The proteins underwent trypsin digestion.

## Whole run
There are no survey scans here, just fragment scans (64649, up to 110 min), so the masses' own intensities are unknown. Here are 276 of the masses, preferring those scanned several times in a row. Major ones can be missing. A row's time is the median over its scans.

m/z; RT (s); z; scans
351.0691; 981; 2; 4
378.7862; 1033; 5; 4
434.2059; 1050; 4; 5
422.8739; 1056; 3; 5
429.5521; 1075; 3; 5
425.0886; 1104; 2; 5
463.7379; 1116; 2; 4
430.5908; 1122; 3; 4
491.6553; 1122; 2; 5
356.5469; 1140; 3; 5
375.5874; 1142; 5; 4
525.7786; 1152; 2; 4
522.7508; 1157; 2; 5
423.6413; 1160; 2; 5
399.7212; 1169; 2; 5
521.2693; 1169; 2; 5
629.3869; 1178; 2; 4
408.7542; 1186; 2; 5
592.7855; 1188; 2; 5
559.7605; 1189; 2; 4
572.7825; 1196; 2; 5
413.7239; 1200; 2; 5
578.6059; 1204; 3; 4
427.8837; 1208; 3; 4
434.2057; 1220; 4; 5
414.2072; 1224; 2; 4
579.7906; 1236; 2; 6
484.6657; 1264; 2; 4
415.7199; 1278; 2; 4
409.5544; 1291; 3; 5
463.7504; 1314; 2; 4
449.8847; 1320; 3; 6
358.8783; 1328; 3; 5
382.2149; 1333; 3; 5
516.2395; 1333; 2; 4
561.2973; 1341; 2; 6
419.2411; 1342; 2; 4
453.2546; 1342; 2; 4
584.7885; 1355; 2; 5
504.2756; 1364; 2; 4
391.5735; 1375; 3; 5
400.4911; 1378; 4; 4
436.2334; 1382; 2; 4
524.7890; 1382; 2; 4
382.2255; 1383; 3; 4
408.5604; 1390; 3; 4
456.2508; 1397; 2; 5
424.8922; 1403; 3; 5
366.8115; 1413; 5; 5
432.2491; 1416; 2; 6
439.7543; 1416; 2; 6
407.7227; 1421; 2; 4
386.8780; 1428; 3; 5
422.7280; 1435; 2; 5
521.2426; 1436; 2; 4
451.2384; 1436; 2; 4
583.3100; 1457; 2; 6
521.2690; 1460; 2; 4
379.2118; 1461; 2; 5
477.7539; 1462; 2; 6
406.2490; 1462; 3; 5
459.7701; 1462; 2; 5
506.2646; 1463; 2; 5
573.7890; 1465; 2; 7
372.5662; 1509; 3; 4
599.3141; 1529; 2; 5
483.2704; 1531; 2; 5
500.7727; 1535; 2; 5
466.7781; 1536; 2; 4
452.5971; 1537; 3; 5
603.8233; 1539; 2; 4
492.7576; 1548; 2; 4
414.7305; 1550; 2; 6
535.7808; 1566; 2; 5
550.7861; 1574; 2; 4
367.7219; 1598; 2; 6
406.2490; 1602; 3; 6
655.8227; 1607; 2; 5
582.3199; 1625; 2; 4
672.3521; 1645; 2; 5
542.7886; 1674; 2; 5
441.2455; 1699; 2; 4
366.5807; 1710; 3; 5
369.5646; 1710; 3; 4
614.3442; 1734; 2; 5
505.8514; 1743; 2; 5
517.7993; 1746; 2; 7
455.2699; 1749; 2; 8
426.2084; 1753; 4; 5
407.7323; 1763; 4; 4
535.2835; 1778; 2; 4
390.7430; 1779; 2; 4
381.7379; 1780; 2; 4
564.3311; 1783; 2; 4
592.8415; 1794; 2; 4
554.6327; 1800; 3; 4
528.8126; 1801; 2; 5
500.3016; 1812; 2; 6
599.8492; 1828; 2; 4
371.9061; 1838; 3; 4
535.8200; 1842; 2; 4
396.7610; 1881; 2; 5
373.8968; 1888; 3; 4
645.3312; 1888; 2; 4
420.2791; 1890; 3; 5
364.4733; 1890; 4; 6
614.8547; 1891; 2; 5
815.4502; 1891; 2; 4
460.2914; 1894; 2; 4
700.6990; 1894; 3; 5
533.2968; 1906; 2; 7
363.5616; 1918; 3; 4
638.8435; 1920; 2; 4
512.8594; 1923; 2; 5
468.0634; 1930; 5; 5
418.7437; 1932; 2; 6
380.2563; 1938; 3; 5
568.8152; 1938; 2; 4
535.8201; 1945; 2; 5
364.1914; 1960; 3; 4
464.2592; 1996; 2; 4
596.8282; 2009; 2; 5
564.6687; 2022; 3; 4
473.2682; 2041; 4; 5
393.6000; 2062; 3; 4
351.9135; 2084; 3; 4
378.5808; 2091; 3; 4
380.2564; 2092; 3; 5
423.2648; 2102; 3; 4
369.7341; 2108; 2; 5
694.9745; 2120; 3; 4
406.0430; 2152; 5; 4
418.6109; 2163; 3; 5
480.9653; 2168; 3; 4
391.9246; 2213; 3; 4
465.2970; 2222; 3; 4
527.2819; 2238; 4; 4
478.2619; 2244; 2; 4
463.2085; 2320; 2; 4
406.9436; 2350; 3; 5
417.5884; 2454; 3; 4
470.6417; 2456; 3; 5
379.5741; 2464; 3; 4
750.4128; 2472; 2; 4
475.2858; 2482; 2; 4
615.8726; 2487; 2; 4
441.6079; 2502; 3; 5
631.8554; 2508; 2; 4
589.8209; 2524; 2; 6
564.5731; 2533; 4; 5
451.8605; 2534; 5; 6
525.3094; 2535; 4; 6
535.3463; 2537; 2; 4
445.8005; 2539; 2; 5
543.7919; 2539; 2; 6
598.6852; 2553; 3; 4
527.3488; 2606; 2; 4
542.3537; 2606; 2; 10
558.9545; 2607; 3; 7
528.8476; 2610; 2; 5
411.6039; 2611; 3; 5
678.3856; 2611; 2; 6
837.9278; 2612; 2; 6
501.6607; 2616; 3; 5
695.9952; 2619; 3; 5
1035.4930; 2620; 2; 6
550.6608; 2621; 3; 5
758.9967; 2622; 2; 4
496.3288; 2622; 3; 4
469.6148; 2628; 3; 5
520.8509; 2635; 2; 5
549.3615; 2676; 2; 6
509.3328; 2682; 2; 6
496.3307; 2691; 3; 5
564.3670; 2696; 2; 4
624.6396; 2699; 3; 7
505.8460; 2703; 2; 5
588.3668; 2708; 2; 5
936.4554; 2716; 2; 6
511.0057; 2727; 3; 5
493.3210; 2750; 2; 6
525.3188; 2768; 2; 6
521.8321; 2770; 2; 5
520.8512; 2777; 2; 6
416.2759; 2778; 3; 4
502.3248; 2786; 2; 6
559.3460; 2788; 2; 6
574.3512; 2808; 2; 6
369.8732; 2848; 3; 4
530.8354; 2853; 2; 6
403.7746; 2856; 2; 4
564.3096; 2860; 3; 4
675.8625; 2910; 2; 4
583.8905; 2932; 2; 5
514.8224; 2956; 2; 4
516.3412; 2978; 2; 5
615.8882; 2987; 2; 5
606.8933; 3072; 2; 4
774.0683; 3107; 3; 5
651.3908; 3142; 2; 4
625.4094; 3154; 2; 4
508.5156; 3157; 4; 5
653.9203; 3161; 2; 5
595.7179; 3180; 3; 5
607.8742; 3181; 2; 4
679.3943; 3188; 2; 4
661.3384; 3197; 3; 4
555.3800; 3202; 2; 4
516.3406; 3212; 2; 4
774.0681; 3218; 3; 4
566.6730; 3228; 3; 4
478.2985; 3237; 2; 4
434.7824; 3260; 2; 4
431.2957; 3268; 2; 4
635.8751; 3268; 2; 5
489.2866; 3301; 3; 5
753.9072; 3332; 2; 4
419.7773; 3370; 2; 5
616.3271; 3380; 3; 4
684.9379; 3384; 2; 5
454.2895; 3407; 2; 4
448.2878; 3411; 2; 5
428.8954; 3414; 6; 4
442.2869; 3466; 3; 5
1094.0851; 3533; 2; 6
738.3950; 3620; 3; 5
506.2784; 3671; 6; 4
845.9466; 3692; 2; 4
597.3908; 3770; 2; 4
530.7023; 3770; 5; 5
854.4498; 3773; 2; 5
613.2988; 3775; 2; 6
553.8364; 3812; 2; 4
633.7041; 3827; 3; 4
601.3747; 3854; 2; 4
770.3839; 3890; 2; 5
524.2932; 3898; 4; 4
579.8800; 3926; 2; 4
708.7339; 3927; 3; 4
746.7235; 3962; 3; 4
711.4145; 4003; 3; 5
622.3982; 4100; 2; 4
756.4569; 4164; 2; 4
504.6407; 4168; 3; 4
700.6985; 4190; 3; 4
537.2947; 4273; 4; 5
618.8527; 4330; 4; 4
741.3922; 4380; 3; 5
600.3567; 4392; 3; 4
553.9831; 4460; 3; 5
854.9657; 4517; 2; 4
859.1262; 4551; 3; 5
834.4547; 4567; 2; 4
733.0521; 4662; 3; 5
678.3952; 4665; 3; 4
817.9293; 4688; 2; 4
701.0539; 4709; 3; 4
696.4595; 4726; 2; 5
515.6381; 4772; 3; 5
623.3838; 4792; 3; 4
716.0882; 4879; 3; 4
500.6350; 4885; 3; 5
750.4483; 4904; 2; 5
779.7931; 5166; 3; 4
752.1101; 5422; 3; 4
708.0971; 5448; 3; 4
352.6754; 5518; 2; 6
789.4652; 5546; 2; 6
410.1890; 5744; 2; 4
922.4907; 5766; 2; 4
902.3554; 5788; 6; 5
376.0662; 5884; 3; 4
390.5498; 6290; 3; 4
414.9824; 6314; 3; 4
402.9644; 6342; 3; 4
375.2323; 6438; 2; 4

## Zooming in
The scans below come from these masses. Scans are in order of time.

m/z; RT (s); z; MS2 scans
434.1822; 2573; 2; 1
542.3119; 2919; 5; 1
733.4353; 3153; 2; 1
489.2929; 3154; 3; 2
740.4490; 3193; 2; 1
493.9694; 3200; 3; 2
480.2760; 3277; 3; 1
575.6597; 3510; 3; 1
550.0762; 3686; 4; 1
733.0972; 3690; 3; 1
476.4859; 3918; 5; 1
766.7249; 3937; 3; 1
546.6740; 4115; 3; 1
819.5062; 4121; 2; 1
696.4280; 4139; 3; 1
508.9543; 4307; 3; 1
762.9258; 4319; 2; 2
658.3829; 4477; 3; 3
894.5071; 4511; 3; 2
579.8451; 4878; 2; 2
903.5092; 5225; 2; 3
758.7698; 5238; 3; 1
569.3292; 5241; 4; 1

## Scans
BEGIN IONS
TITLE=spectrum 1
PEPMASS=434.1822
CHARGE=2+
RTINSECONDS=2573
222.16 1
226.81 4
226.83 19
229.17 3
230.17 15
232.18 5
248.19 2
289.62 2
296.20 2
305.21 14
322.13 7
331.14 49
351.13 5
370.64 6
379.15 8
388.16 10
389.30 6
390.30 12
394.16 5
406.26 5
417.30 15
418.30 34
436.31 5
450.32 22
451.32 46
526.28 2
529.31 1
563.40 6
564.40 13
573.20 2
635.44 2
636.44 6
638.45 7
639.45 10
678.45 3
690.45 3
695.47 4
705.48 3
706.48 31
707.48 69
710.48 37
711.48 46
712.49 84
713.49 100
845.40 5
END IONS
Sequence: none found

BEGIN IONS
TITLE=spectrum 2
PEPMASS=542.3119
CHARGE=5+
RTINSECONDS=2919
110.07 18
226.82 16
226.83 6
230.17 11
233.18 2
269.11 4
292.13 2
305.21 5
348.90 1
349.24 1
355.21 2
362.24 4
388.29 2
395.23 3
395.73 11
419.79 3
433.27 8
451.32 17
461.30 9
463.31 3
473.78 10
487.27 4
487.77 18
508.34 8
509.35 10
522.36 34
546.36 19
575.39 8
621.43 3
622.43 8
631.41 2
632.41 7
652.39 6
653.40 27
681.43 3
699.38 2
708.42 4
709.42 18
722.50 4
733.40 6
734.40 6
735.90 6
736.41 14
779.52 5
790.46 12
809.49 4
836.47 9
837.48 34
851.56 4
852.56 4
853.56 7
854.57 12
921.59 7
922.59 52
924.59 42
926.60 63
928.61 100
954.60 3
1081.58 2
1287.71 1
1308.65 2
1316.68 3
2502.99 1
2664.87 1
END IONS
Sequence: none found
Seems to contain ions of: [+304.2071]-QLYQHMAK[+304.2071] [z=3] - y1+ 451.32, y2+ 522.36, b2+ 546.36, y3+ 653.40, b3+ 709.42, y4+ 790.46, b4+ 837.48, y6+ 1081.58

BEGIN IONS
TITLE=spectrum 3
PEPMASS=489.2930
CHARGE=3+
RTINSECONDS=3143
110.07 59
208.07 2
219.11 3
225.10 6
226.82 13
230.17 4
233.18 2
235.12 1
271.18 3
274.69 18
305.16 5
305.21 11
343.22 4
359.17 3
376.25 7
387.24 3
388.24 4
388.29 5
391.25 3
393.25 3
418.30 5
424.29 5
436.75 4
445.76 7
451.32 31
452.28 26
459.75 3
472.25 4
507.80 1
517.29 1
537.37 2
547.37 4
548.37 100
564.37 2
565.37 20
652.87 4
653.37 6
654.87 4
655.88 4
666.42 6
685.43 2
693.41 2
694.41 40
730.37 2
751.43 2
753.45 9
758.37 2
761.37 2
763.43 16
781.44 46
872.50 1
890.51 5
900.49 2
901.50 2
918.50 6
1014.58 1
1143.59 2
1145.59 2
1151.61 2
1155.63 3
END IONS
Sequence: [+304.2071]-FLESHPK[+304.2071] - 0.99
What each peak is:
- 451.32: y1+
- 548.37: y2+
- 274.69: y2++
- 685.43: y3+
- 343.22: y3++
- 901.50: y5+
- 1014.58: y6+
- 507.80: y6++
- 452.28: b1+
- 565.37: b2+
- 694.41: b3+
- 781.44: b4+
- 918.50: b5+
- 459.75: b5++
- 763.43: b4-H2O+
- 900.49: b5-H2O+
- 424.29: a1+
- 537.37: a2+
- 666.42: a3+
- 753.45: a4+
- 890.51: a5+
- 225.10: SH internal
- 235.12: HP internal
- 110.07: imm(H)
- 305.21: tag ion

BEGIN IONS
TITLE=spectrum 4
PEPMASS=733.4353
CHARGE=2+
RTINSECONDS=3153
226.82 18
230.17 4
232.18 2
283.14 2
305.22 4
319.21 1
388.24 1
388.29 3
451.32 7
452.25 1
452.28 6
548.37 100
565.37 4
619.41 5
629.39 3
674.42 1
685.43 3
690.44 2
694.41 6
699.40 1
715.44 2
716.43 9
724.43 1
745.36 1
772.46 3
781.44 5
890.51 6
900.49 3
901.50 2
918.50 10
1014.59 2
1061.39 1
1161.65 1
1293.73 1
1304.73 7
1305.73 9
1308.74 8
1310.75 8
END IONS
Same neutral mass as scan 3, at another charge and at about the same time. Shared peaks include that scan's b3+, b4+, b5+, y1+, y2+, y3+, y5+ and y6+.
Sequence: [+304.2071]-FLESHPK[+304.2071] - 0.99
What each peak is:
- 451.32: y1+
- 548.37: y2+
- 685.43: y3+
- 772.46: y4+
- 901.50: y5+
- 1014.59: y6+
- 452.28: b1+
- 565.37: b2+
- 694.41: b3+
- 781.44: b4+
- 918.50: b5+
- 900.49: b5-H2O+
- 890.51: a5+
- 724.43: precursor-H2O++
- 305.22: tag ion

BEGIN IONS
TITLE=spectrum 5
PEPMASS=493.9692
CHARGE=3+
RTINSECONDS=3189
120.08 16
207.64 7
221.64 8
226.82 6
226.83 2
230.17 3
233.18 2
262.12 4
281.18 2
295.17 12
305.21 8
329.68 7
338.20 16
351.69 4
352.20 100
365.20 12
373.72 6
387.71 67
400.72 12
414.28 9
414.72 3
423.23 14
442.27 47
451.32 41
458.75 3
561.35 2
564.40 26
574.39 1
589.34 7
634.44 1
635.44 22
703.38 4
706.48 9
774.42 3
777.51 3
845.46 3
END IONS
Sequence: [+304.2071]-HFNAAALK[+304.2071] - 0.99
What each peak is:
- 451.32: y1+
- 564.40: y2+
- 635.44: y3+
- 706.48: y4+
- 777.51: y5+
- 442.27: b1+
- 221.64: b1++
- 589.34: b2+
- 295.17: b2++
- 703.38: b3+
- 352.20: b3++
- 774.42: b4+
- 387.71: b4++
- 845.46: b5+
- 423.23: b5++
- 458.75: b6++
- 414.72: b5-NH3++
- 414.28: a1+
- 561.35: a2+
- 262.12: FN internal
- 120.08: imm(F)
- 305.21: tag ion

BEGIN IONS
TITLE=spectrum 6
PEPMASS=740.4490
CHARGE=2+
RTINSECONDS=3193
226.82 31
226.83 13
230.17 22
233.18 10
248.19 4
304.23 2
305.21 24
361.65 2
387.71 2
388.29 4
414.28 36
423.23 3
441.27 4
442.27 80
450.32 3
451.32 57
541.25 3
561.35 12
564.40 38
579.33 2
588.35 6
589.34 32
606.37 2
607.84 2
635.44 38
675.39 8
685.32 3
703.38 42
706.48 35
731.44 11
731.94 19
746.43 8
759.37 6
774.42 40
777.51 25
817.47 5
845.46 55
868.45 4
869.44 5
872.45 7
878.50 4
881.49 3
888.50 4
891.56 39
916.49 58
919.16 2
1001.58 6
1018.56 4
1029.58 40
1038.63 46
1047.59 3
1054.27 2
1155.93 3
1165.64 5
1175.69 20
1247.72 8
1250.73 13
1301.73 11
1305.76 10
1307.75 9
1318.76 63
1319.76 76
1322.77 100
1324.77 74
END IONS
Same neutral mass as scan 5, in a different charge state and at about the same time. Shared peaks include that scan's b4++, b5+, b5++, y1+, y2+, y3+, y4+ and y5+.
Sequence: [+304.2071]-HFNAAALK[+304.2071] - 0.99
What each peak is:
- 451.32: y1+
- 564.40: y2+
- 635.44: y3+
- 706.48: y4+
- 777.51: y5+
- 891.56: y6+
- 1038.63: y7+
- 442.27: b1+
- 589.34: b2+
- 703.38: b3+
- 774.42: b4+
- 387.71: b4++
- 845.46: b5+
- 423.23: b5++
- 916.49: b6+
- 1029.58: b7+
- 414.28: a1+
- 561.35: a2+
- 675.39: a3+
- 746.43: a4+
- 817.47: a5+
- 888.50: a6+
- 1001.58: a7+
- 731.44: precursor-H2O++
- 731.94: precursor-NH3++
- 305.21: tag ion

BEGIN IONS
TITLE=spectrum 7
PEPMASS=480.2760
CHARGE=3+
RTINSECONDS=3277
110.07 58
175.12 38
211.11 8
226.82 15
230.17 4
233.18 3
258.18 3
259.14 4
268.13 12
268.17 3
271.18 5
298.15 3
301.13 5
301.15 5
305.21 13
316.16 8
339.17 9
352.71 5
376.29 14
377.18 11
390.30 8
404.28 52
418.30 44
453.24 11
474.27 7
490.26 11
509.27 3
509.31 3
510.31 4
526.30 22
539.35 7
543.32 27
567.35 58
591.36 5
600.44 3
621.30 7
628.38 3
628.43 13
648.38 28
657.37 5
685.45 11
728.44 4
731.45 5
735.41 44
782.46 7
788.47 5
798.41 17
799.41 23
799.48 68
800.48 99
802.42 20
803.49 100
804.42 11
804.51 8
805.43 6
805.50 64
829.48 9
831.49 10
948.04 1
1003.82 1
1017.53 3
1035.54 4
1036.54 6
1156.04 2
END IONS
Sequence: [+304.2071]-VYHSGGVFLR - 0.99
What each peak is:
- 175.12: y1+
- 591.36: y5+
- 648.38: y6+
- 735.41: y7+
- 1035.54: y9+
- 404.28: b1+
- 567.35: b2+
- 352.71: b3++
- 453.24: b6++
- 271.18: y2-NH3+
- 1017.53: y9-H2O+
- 509.27: y9-H2O++
- 376.29: a1+
- 539.35: a2+
- 474.27: precursor-H2O+++
- 301.15: SGGV internal
- 110.07: imm(H)
- 305.21: tag ion

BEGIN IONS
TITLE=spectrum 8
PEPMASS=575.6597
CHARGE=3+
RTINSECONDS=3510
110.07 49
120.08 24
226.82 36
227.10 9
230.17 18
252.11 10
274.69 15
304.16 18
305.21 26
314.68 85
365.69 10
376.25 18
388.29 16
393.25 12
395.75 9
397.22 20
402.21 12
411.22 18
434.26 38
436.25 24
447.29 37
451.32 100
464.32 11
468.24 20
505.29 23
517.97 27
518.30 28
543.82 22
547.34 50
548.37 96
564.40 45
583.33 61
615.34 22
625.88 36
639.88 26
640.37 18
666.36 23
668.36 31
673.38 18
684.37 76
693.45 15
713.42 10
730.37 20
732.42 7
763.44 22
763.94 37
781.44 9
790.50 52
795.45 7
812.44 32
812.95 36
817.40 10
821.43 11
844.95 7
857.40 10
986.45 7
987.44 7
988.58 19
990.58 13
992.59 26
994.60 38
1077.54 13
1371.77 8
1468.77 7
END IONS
Sequence: [+304.2071]-MFTHNPELK[+304.2071] - 0.99
What each peak is:
- 451.32: y1+
- 564.40: y2+
- 693.45: y3+
- 790.50: y4+
- 395.75: y4++
- 436.25: b1+
- 684.37: b3+
- 821.43: b4+
- 411.22: b4++
- 468.24: b5++
- 666.36: b3-H2O+
- 402.21: b4-H2O++
- 110.07: imm(H)
- 120.08: imm(F)
- 305.21: tag ion
Likely co-fragmented peptide: [+304.2071]-AEYLESPTIDER [z=3] - y2+ 304.16, b2+ 505.29, b3+ 668.36, y6+ 730.37, b4+ 781.44, y7+ 817.40

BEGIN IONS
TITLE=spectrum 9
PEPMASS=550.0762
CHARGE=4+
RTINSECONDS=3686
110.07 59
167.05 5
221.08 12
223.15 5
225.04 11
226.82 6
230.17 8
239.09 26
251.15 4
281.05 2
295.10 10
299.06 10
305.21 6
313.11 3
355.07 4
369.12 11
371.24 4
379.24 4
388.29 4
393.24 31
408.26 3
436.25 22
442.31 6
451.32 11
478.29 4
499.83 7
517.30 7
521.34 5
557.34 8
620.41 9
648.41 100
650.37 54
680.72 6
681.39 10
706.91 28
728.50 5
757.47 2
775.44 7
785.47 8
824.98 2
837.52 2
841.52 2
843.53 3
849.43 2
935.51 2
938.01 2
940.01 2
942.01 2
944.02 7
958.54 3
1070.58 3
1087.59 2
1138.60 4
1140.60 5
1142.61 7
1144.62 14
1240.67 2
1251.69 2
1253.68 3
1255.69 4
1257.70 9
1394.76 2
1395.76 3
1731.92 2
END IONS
Sequence: [+304.2071]-MLVHLGEDDK[+304.2071]K[+304.2071] - 0.99
What each peak is:
- 451.32: y1+
- 442.31: y2++
- 499.83: y3++
- 557.34: y4++
- 650.37: y6++
- 706.91: y7++
- 775.44: y8++
- 517.30: y8+++
- 824.98: y9++
- 436.25: b1+
- 648.41: b3+
- 785.47: b4+
- 393.24: b4++
- 478.29: b6++
- 408.26: a1+
- 521.34: a2+
- 620.41: a3+
- 757.47: a4+
- 223.15: HL-CO internal
- 251.15: HL internal
- 110.07: imm(H)
- 305.21: tag ion

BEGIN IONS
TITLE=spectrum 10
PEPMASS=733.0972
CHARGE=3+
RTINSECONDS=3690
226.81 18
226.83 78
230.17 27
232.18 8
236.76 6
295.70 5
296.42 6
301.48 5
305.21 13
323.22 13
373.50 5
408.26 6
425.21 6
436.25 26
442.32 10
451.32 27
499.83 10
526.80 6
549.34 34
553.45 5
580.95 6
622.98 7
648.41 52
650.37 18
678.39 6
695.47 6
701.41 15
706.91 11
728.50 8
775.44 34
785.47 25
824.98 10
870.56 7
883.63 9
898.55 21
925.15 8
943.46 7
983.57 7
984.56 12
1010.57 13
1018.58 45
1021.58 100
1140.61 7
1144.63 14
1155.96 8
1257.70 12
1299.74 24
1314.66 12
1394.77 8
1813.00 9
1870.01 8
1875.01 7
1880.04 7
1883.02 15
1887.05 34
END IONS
The same neutral mass as scan 9, in a different charge state and at about the same time. The peaks in common include scan 9's b4+, y1+, y2++, y3++, y6++, y7++, y8++ and y9++.
Sequence: [+304.2071]-MLVHLGEDDK[+304.2071]K[+304.2071] - 0.99
What each peak is:
- 451.32: y1+
- 883.63: y2+
- 442.32: y2++
- 499.83: y3++
- 1299.74: y6+
- 650.37: y6++
- 706.91: y7++
- 775.44: y8++
- 824.98: y9++
- 436.25: b1+
- 549.34: b2+
- 648.41: b3+
- 785.47: b4+
- 898.55: b5+
- 1314.66: b9+
- 408.26: a1+
- 870.56: a5+
- 305.21: tag ion

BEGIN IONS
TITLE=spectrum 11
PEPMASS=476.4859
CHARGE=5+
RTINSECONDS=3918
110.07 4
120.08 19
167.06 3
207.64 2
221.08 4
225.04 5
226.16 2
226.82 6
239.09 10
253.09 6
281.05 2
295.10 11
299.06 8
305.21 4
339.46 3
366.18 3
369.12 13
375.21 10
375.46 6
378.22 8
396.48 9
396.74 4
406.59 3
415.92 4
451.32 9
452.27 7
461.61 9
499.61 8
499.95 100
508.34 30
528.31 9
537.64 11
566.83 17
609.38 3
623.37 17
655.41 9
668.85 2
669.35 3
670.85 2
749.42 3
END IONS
Sequence: [+304.2071]-HEK[+304.2071]EIHDILFGK[+304.2071] - 0.99
What each peak is:
- 451.32: y1+
- 226.16: y1++
- 508.34: y2+
- 655.41: y3+
- 566.83: b4++
- 378.22: b4+++
- 623.37: b5++
- 415.92: b5+++
- 461.61: b6+++
- 749.42: b7++
- 499.95: b7+++
- 537.64: b8+++
- 253.09: HD internal
- 366.18: IHD internal
- 110.07: imm(H)
- 120.08: imm(F)
- 305.21: tag ion

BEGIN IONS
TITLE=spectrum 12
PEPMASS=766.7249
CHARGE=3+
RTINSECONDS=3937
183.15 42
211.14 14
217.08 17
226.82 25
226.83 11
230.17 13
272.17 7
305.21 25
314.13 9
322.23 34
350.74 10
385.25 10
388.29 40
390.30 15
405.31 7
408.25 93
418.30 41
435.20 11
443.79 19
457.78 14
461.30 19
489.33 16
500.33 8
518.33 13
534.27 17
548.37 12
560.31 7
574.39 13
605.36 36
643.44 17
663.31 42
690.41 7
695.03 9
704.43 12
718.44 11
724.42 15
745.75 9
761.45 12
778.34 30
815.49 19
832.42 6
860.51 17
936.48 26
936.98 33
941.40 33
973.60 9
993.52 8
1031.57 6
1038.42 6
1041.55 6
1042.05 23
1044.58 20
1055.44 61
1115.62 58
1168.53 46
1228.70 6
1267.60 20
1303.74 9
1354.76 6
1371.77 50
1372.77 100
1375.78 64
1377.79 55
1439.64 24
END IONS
Sequence: SEPIK[+304.2071]GDVLNYDEVMER - 0.99
What each peak is:
- 435.20: y3+
- 534.27: y4+
- 663.31: y5+
- 778.34: y6+
- 941.40: y7+
- 1055.44: y8+
- 1168.53: y9+
- 1267.60: y10+
- 1439.64: y12+
- 936.48: y13++
- 1041.55: y15++
- 217.08: b2+
- 314.13: b3+
- 1031.57: b7+
- 1038.42: y8-NH3+
- 605.36: K[+304.2071]GD internal
- 643.44: PIK[+304.2071] internal
- 704.43: K[+304.2071]GDV internal
- 718.44: IK[+304.2071]GD internal
- 815.49: PIK[+304.2071]GD internal
- 305.21: tag ion
- 936.98: y13++ M+1

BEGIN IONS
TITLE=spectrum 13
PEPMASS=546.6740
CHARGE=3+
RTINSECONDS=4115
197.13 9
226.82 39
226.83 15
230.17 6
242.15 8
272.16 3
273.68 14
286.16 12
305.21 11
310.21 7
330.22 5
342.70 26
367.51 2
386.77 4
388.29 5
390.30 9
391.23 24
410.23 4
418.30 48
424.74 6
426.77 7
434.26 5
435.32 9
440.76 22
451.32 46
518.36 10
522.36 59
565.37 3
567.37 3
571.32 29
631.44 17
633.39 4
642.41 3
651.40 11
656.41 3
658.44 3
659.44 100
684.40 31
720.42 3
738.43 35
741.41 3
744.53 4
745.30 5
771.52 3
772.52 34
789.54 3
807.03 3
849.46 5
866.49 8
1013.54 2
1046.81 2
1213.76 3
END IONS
Sequence: [+304.2071]-IQILQSEAK[+304.2071] - 0.99
What each peak is:
- 451.32: y1+
- 522.36: y2+
- 651.40: y3+
- 738.43: y4+
- 866.49: y5+
- 418.30: b1+
- 659.44: b3+
- 772.52: b4+
- 633.39: y3-H2O+
- 720.42: y4-H2O+
- 849.46: y5-NH3+
- 424.74: y5-H2O++
- 642.41: b3-NH3+
- 390.30: a1+
- 518.36: a2+
- 631.44: a3+
- 744.53: a4+
- 242.15: QI internal
- 305.21: tag ion

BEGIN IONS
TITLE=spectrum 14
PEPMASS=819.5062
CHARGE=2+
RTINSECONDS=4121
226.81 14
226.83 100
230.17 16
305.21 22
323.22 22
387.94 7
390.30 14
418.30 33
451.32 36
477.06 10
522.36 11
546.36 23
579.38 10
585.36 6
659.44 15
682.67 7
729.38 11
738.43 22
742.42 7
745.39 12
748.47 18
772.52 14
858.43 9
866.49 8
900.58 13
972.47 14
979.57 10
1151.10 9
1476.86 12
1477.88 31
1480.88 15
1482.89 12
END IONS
Same neutral mass as scan 13, in a different charge state and at about the same time. The peaks in common include that scan's b1+, b3+, b4+, y1+, y2+, y4+ and y5+.
Sequence: [+304.2071]-IQILQSEAK[+304.2071] - 0.99
What each peak is:
- 451.32: y1+
- 522.36: y2+
- 738.43: y4+
- 866.49: y5+
- 979.57: y6+
- 418.30: b1+
- 546.36: b2+
- 659.44: b3+
- 772.52: b4+
- 900.58: b5+
- 390.30: a1+
- 305.21: tag ion

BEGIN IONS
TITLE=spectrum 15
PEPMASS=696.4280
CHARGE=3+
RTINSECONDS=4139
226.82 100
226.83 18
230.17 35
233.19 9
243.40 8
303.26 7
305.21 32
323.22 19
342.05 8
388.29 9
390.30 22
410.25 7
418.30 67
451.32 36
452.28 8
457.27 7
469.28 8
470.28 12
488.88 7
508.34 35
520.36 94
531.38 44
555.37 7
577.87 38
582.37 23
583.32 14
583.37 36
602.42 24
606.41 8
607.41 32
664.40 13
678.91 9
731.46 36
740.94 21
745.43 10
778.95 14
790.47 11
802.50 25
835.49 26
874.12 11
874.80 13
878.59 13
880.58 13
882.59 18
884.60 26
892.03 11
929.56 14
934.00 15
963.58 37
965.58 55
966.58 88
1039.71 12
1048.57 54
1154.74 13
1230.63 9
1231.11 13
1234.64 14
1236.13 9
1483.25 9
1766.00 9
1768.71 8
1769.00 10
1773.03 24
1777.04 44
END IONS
Sequence: [+304.2071]-LIAEAMDK[+304.2071]VGK[+304.2071] - 0.99
What each peak is:
- 451.32: y1+
- 508.34: y2+
- 607.41: y3+
- 1039.71: y4+
- 520.36: y4++
- 1154.74: y5+
- 577.87: y5++
- 678.91: y7++
- 778.95: y9++
- 835.49: y10++
- 418.30: b1+
- 531.38: b2+
- 602.42: b3+
- 731.46: b4+
- 802.50: b5+
- 1048.57: b7+
- 740.94: b8++
- 790.47: b9++
- 390.30: a1+
- 305.21: tag ion

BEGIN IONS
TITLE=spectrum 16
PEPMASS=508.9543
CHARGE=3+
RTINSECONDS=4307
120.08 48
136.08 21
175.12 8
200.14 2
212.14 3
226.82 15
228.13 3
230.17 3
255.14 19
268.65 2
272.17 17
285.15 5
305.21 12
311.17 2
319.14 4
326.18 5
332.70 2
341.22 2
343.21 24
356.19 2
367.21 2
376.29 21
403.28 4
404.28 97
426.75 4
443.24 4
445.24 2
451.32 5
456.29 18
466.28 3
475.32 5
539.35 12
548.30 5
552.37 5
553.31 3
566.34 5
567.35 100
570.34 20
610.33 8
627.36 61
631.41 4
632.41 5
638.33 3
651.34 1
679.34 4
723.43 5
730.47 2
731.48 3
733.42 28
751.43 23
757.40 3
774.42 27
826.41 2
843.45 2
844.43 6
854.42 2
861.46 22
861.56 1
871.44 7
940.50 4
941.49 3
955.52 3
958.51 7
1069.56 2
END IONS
Sequence: [+304.2071]-VYPSFGNLAPR - 0.99
What each peak is:
- 175.12: y1+
- 272.17: y2+
- 343.21: y3+
- 456.29: y4+
- 570.34: y5+
- 627.36: y6+
- 774.42: y7+
- 861.46: y8+
- 958.51: y9+
- 404.28: b1+
- 567.35: b2+
- 751.43: b4+
- 955.52: b6+
- 1069.56: b7+
- 255.14: y2-NH3+
- 326.18: y3-NH3+
- 553.31: y5-NH3+
- 610.33: y6-NH3+
- 757.40: y7-NH3+
- 843.45: y8-H2O+
- 844.43: y8-NH3+
- 940.50: y9-H2O+
- 941.49: y9-NH3+
- 733.42: b4-H2O+
- 376.29: a1+
- 539.35: a2+
- 723.43: a4+
- 200.14: NL-CO internal
- 228.13: NL internal
- 285.15: GNL internal
- 319.14: FGN internal
- 356.19: GNLA internal
- 120.08: imm(F)
- 136.08: imm(Y)
- 305.21: tag ion

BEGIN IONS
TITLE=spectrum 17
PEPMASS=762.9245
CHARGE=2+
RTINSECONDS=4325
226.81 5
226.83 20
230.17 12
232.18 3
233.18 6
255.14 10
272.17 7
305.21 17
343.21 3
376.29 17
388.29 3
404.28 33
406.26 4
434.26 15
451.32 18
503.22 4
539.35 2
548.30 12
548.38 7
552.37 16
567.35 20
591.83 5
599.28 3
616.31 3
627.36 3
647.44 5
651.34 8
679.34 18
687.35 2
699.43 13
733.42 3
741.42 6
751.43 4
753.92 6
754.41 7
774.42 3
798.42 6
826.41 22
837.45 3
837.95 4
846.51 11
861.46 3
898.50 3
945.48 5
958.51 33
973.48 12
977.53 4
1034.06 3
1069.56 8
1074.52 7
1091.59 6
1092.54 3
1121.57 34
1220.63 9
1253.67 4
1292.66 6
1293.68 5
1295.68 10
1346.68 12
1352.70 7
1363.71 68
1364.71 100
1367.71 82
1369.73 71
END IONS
The same neutral mass as scan 16, at another charge and at about the same time. The peaks in common include that scan's b4+, b7+, y2+, y3+, y6+, y7+, y8+ and y9+.
Sequence: [+304.2071]-VYPSFGNLAPR - 0.99
What each peak is:
- 272.17: y2+
- 343.21: y3+
- 627.36: y6+
- 774.42: y7+
- 861.46: y8+
- 958.51: y9+
- 1121.57: y10+
- 404.28: b1+
- 567.35: b2+
- 751.43: b4+
- 898.50: b5+
- 1069.56: b7+
- 1253.67: b9+
- 255.14: y2-NH3+
- 733.42: b4-H2O+
- 376.29: a1+
- 539.35: a2+
- 753.92: precursor-H2O++
- 754.41: precursor-NH3++
- 503.22: PSFGN internal
- 616.31: PSFGNL internal
- 305.21: tag ion

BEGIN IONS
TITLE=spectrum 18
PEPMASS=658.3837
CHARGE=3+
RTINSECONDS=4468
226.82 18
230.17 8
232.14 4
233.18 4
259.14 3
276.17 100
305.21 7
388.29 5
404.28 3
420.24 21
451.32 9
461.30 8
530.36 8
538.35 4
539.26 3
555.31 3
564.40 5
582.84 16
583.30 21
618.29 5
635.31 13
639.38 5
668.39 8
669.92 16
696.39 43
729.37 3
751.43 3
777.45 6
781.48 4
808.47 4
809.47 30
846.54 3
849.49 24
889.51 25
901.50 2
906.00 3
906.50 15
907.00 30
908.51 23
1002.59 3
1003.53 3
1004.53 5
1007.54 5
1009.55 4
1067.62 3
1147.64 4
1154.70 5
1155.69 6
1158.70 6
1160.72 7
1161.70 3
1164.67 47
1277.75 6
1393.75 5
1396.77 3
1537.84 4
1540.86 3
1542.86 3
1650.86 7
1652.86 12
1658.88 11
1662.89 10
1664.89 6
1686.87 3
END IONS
Sequence: [+304.2071]-DYLIPK[+304.2071]PFDTR - 0.99
What each peak is:
- 276.17: y2+
- 635.31: y5+
- 1067.62: y6+
- 1164.67: y7+
- 582.84: y7++
- 1277.75: y8+
- 639.38: y8++
- 777.45: y10++
- 420.24: b1+
- 583.30: b2+
- 696.39: b3+
- 809.47: b4+
- 669.92: b6++
- 849.49: b9++
- 259.14: y2-NH3+
- 618.29: y5-NH3+
- 1147.64: y7-NH3+
- 555.31: a2+
- 668.39: a3+
- 781.48: a4+
- 530.36: PK[+304.2071] internal
- 889.51: PK[+304.2071]PFD internal
- 305.21: tag ion

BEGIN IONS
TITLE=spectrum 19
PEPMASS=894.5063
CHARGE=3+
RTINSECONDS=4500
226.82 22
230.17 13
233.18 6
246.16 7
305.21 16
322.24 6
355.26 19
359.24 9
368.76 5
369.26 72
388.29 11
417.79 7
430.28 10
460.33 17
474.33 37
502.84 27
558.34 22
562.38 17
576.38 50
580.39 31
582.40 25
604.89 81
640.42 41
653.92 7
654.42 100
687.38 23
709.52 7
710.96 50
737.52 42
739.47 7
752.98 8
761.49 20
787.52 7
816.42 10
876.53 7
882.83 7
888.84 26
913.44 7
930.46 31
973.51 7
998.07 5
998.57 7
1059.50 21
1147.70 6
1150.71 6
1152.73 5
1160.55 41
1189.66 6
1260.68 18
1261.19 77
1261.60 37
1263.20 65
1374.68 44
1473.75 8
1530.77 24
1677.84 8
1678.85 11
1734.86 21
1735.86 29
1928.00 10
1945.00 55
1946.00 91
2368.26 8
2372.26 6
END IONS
Sequence: [+304.2071]-K[+304.2071]PIGFGVLTTENEEQALAR - 0.99
What each peak is:
- 246.16: y2+
- 359.24: y3+
- 430.28: y4+
- 558.34: y5+
- 687.38: y6+
- 816.42: y7+
- 930.46: y8+
- 1059.50: y9+
- 1160.55: y10+
- 1261.60: y11+
- 1374.68: y12+
- 1473.75: y13+
- 1530.77: y14+
- 1677.84: y15+
- 1734.86: y16+
- 1945.00: y18+
- 737.52: b1+
- 369.26: b1++
- 417.79: b2++
- 474.33: b3++
- 502.84: b4++
- 576.38: b5++
- 604.89: b6++
- 654.42: b7++
- 710.96: b8++
- 761.49: b9++
- 876.53: b11++
- 998.07: b13++
- 913.44: y8-NH3+
- 709.52: a1+
- 888.84: precursor-NH3+++
- 305.21: tag ion
- 998.57: b13++ M+1
- 1678.85: y15+ M+1
- 1735.86: y16+ M+1
- 1946.00: y18+ M+1

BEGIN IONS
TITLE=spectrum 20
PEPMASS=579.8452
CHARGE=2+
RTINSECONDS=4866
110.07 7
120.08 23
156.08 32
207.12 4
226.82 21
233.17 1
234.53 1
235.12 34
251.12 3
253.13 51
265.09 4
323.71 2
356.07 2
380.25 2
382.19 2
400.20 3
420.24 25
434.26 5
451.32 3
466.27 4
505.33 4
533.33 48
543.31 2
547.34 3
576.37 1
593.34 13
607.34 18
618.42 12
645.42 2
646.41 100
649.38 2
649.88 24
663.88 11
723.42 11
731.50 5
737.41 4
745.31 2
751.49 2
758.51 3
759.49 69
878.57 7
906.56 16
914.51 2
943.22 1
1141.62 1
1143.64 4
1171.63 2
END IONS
Sequence: [+304.2071]-DLIIFPH - 0.99
What each peak is:
- 156.08: y1+
- 253.13: y2+
- 400.20: y3+
- 420.24: b1+
- 533.33: b2+
- 646.41: b3+
- 759.49: b4+
- 906.56: b5+
- 235.12: y2-H2O+
- 382.19: y3-H2O+
- 505.33: a2+
- 618.42: a3+
- 731.50: a4+
- 878.57: a5+
- 110.07: imm(H)
- 120.08: imm(F)

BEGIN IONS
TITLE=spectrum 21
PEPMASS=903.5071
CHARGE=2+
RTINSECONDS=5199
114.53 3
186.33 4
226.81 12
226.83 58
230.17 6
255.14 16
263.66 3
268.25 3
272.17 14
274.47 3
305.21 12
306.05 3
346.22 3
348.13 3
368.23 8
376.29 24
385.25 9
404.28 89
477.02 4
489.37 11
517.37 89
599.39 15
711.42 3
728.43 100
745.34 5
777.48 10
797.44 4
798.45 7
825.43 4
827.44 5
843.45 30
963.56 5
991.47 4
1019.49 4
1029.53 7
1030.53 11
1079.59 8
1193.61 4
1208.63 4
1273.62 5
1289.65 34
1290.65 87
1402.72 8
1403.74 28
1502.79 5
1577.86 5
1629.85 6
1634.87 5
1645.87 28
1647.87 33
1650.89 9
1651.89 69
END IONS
Sequence: [+304.2071]-VIPYWN[+0.9840]ETILPR - 0.99
What each peak is:
- 272.17: y2+
- 385.25: y3+
- 599.39: y5+
- 728.43: y6+
- 843.45: y7+
- 1029.53: y8+
- 1289.65: y10+
- 1402.72: y11+
- 404.28: b1+
- 517.37: b2+
- 777.48: b4+
- 963.56: b5+
- 255.14: y2-NH3+
- 368.23: y3-NH3+
- 1403.74: b9-H2O+
- 376.29: a1+
- 489.37: a2+
- 305.21: tag ion

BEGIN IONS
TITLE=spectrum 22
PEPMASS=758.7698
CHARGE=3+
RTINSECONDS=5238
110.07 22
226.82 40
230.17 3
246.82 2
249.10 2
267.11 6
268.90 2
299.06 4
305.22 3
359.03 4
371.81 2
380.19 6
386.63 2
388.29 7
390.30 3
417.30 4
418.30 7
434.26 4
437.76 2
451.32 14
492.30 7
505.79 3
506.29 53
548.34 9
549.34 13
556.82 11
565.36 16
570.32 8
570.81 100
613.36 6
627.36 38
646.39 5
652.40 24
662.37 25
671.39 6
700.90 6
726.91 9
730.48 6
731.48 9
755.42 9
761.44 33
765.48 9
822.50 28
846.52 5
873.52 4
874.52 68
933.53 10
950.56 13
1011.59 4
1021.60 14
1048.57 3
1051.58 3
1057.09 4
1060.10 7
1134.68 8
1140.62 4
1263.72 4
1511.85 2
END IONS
Sequence: [+304.2071]-ELDVLHELAQGLSNK[+304.2071] - 0.99
What each peak is:
- 451.32: y1+
- 565.36: y2+
- 652.40: y3+
- 765.48: y4+
- 822.50: y5+
- 950.56: y6+
- 1021.60: y7+
- 1134.68: y8+
- 1263.72: y9+
- 700.90: y10++
- 434.26: b1+
- 662.37: b3+
- 761.44: b4+
- 874.52: b5+
- 1011.59: b6+
- 506.29: b6++
- 1140.62: b7+
- 570.81: b7++
- 627.36: b8++
- 726.91: b10++
- 755.42: b11++
- 548.34: y2-NH3+
- 933.53: y6-NH3+
- 846.52: a5+
- 249.10: HE-H2O internal
- 267.11: HE internal
- 380.19: LHE internal
- 110.07: imm(H)
- 305.22: tag ion

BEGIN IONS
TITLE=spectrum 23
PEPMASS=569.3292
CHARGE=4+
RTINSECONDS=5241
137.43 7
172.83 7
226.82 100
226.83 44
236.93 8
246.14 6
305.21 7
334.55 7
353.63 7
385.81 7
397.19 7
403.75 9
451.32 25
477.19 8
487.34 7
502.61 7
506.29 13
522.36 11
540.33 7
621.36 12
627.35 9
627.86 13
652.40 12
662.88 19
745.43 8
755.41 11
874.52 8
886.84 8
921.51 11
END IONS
Same neutral mass as scan 22, at another charge and at about the same time. The peaks in common include scan 22's b5+, b6++, b8++, b11++, y1+ and y3+.
Sequence: [+304.2071]-ELDVLHELAQGLSNK[+304.2071] - 0.99
What each peak is:
- 451.32: y1+
- 652.40: y3+
- 874.52: b5+
- 506.29: b6++
- 627.35: b8++
- 662.88: b9++
- 755.41: b11++
- 305.21: tag ion
- 627.86: b8++ M+1

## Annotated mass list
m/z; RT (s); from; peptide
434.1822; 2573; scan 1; no label
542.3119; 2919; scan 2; no label
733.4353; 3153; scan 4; [+304.2071]-FLESHPK[+304.2071]
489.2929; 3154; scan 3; [+304.2071]-FLESHPK[+304.2071]
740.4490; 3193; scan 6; [+304.2071]-HFNAAALK[+304.2071]
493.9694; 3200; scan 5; [+304.2071]-HFNAAALK[+304.2071]
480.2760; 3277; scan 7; [+304.2071]-VYHSGGVFLR
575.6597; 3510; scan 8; [+304.2071]-MFTHNPELK[+304.2071]
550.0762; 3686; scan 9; [+304.2071]-MLVHLGEDDK[+304.2071]K[+304.2071]
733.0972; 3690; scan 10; [+304.2071]-MLVHLGEDDK[+304.2071]K[+304.2071]
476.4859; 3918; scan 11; [+304.2071]-HEK[+304.2071]EIHDILFGK[+304.2071]
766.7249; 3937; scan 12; SEPIK[+304.2071]GDVLNYDEVMER
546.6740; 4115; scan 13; [+304.2071]-IQILQSEAK[+304.2071]
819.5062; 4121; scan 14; [+304.2071]-IQILQSEAK[+304.2071]
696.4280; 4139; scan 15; [+304.2071]-LIAEAMDK[+304.2071]VGK[+304.2071]
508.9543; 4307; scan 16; [+304.2071]-VYPSFGNLAPR
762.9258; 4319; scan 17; [+304.2071]-VYPSFGNLAPR
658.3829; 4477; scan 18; [+304.2071]-DYLIPK[+304.2071]PFDTR
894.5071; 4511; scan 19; [+304.2071]-K[+304.2071]PIGFGVLTTENEEQALAR
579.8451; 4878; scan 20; [+304.2071]-DLIIFPH
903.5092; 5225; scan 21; [+304.2071]-VIPYWN[+0.9840]ETILPR
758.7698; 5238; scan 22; [+304.2071]-ELDVLHELAQGLSNK[+304.2071]
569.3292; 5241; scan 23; [+304.2071]-ELDVLHELAQGLSNK[+304.2071]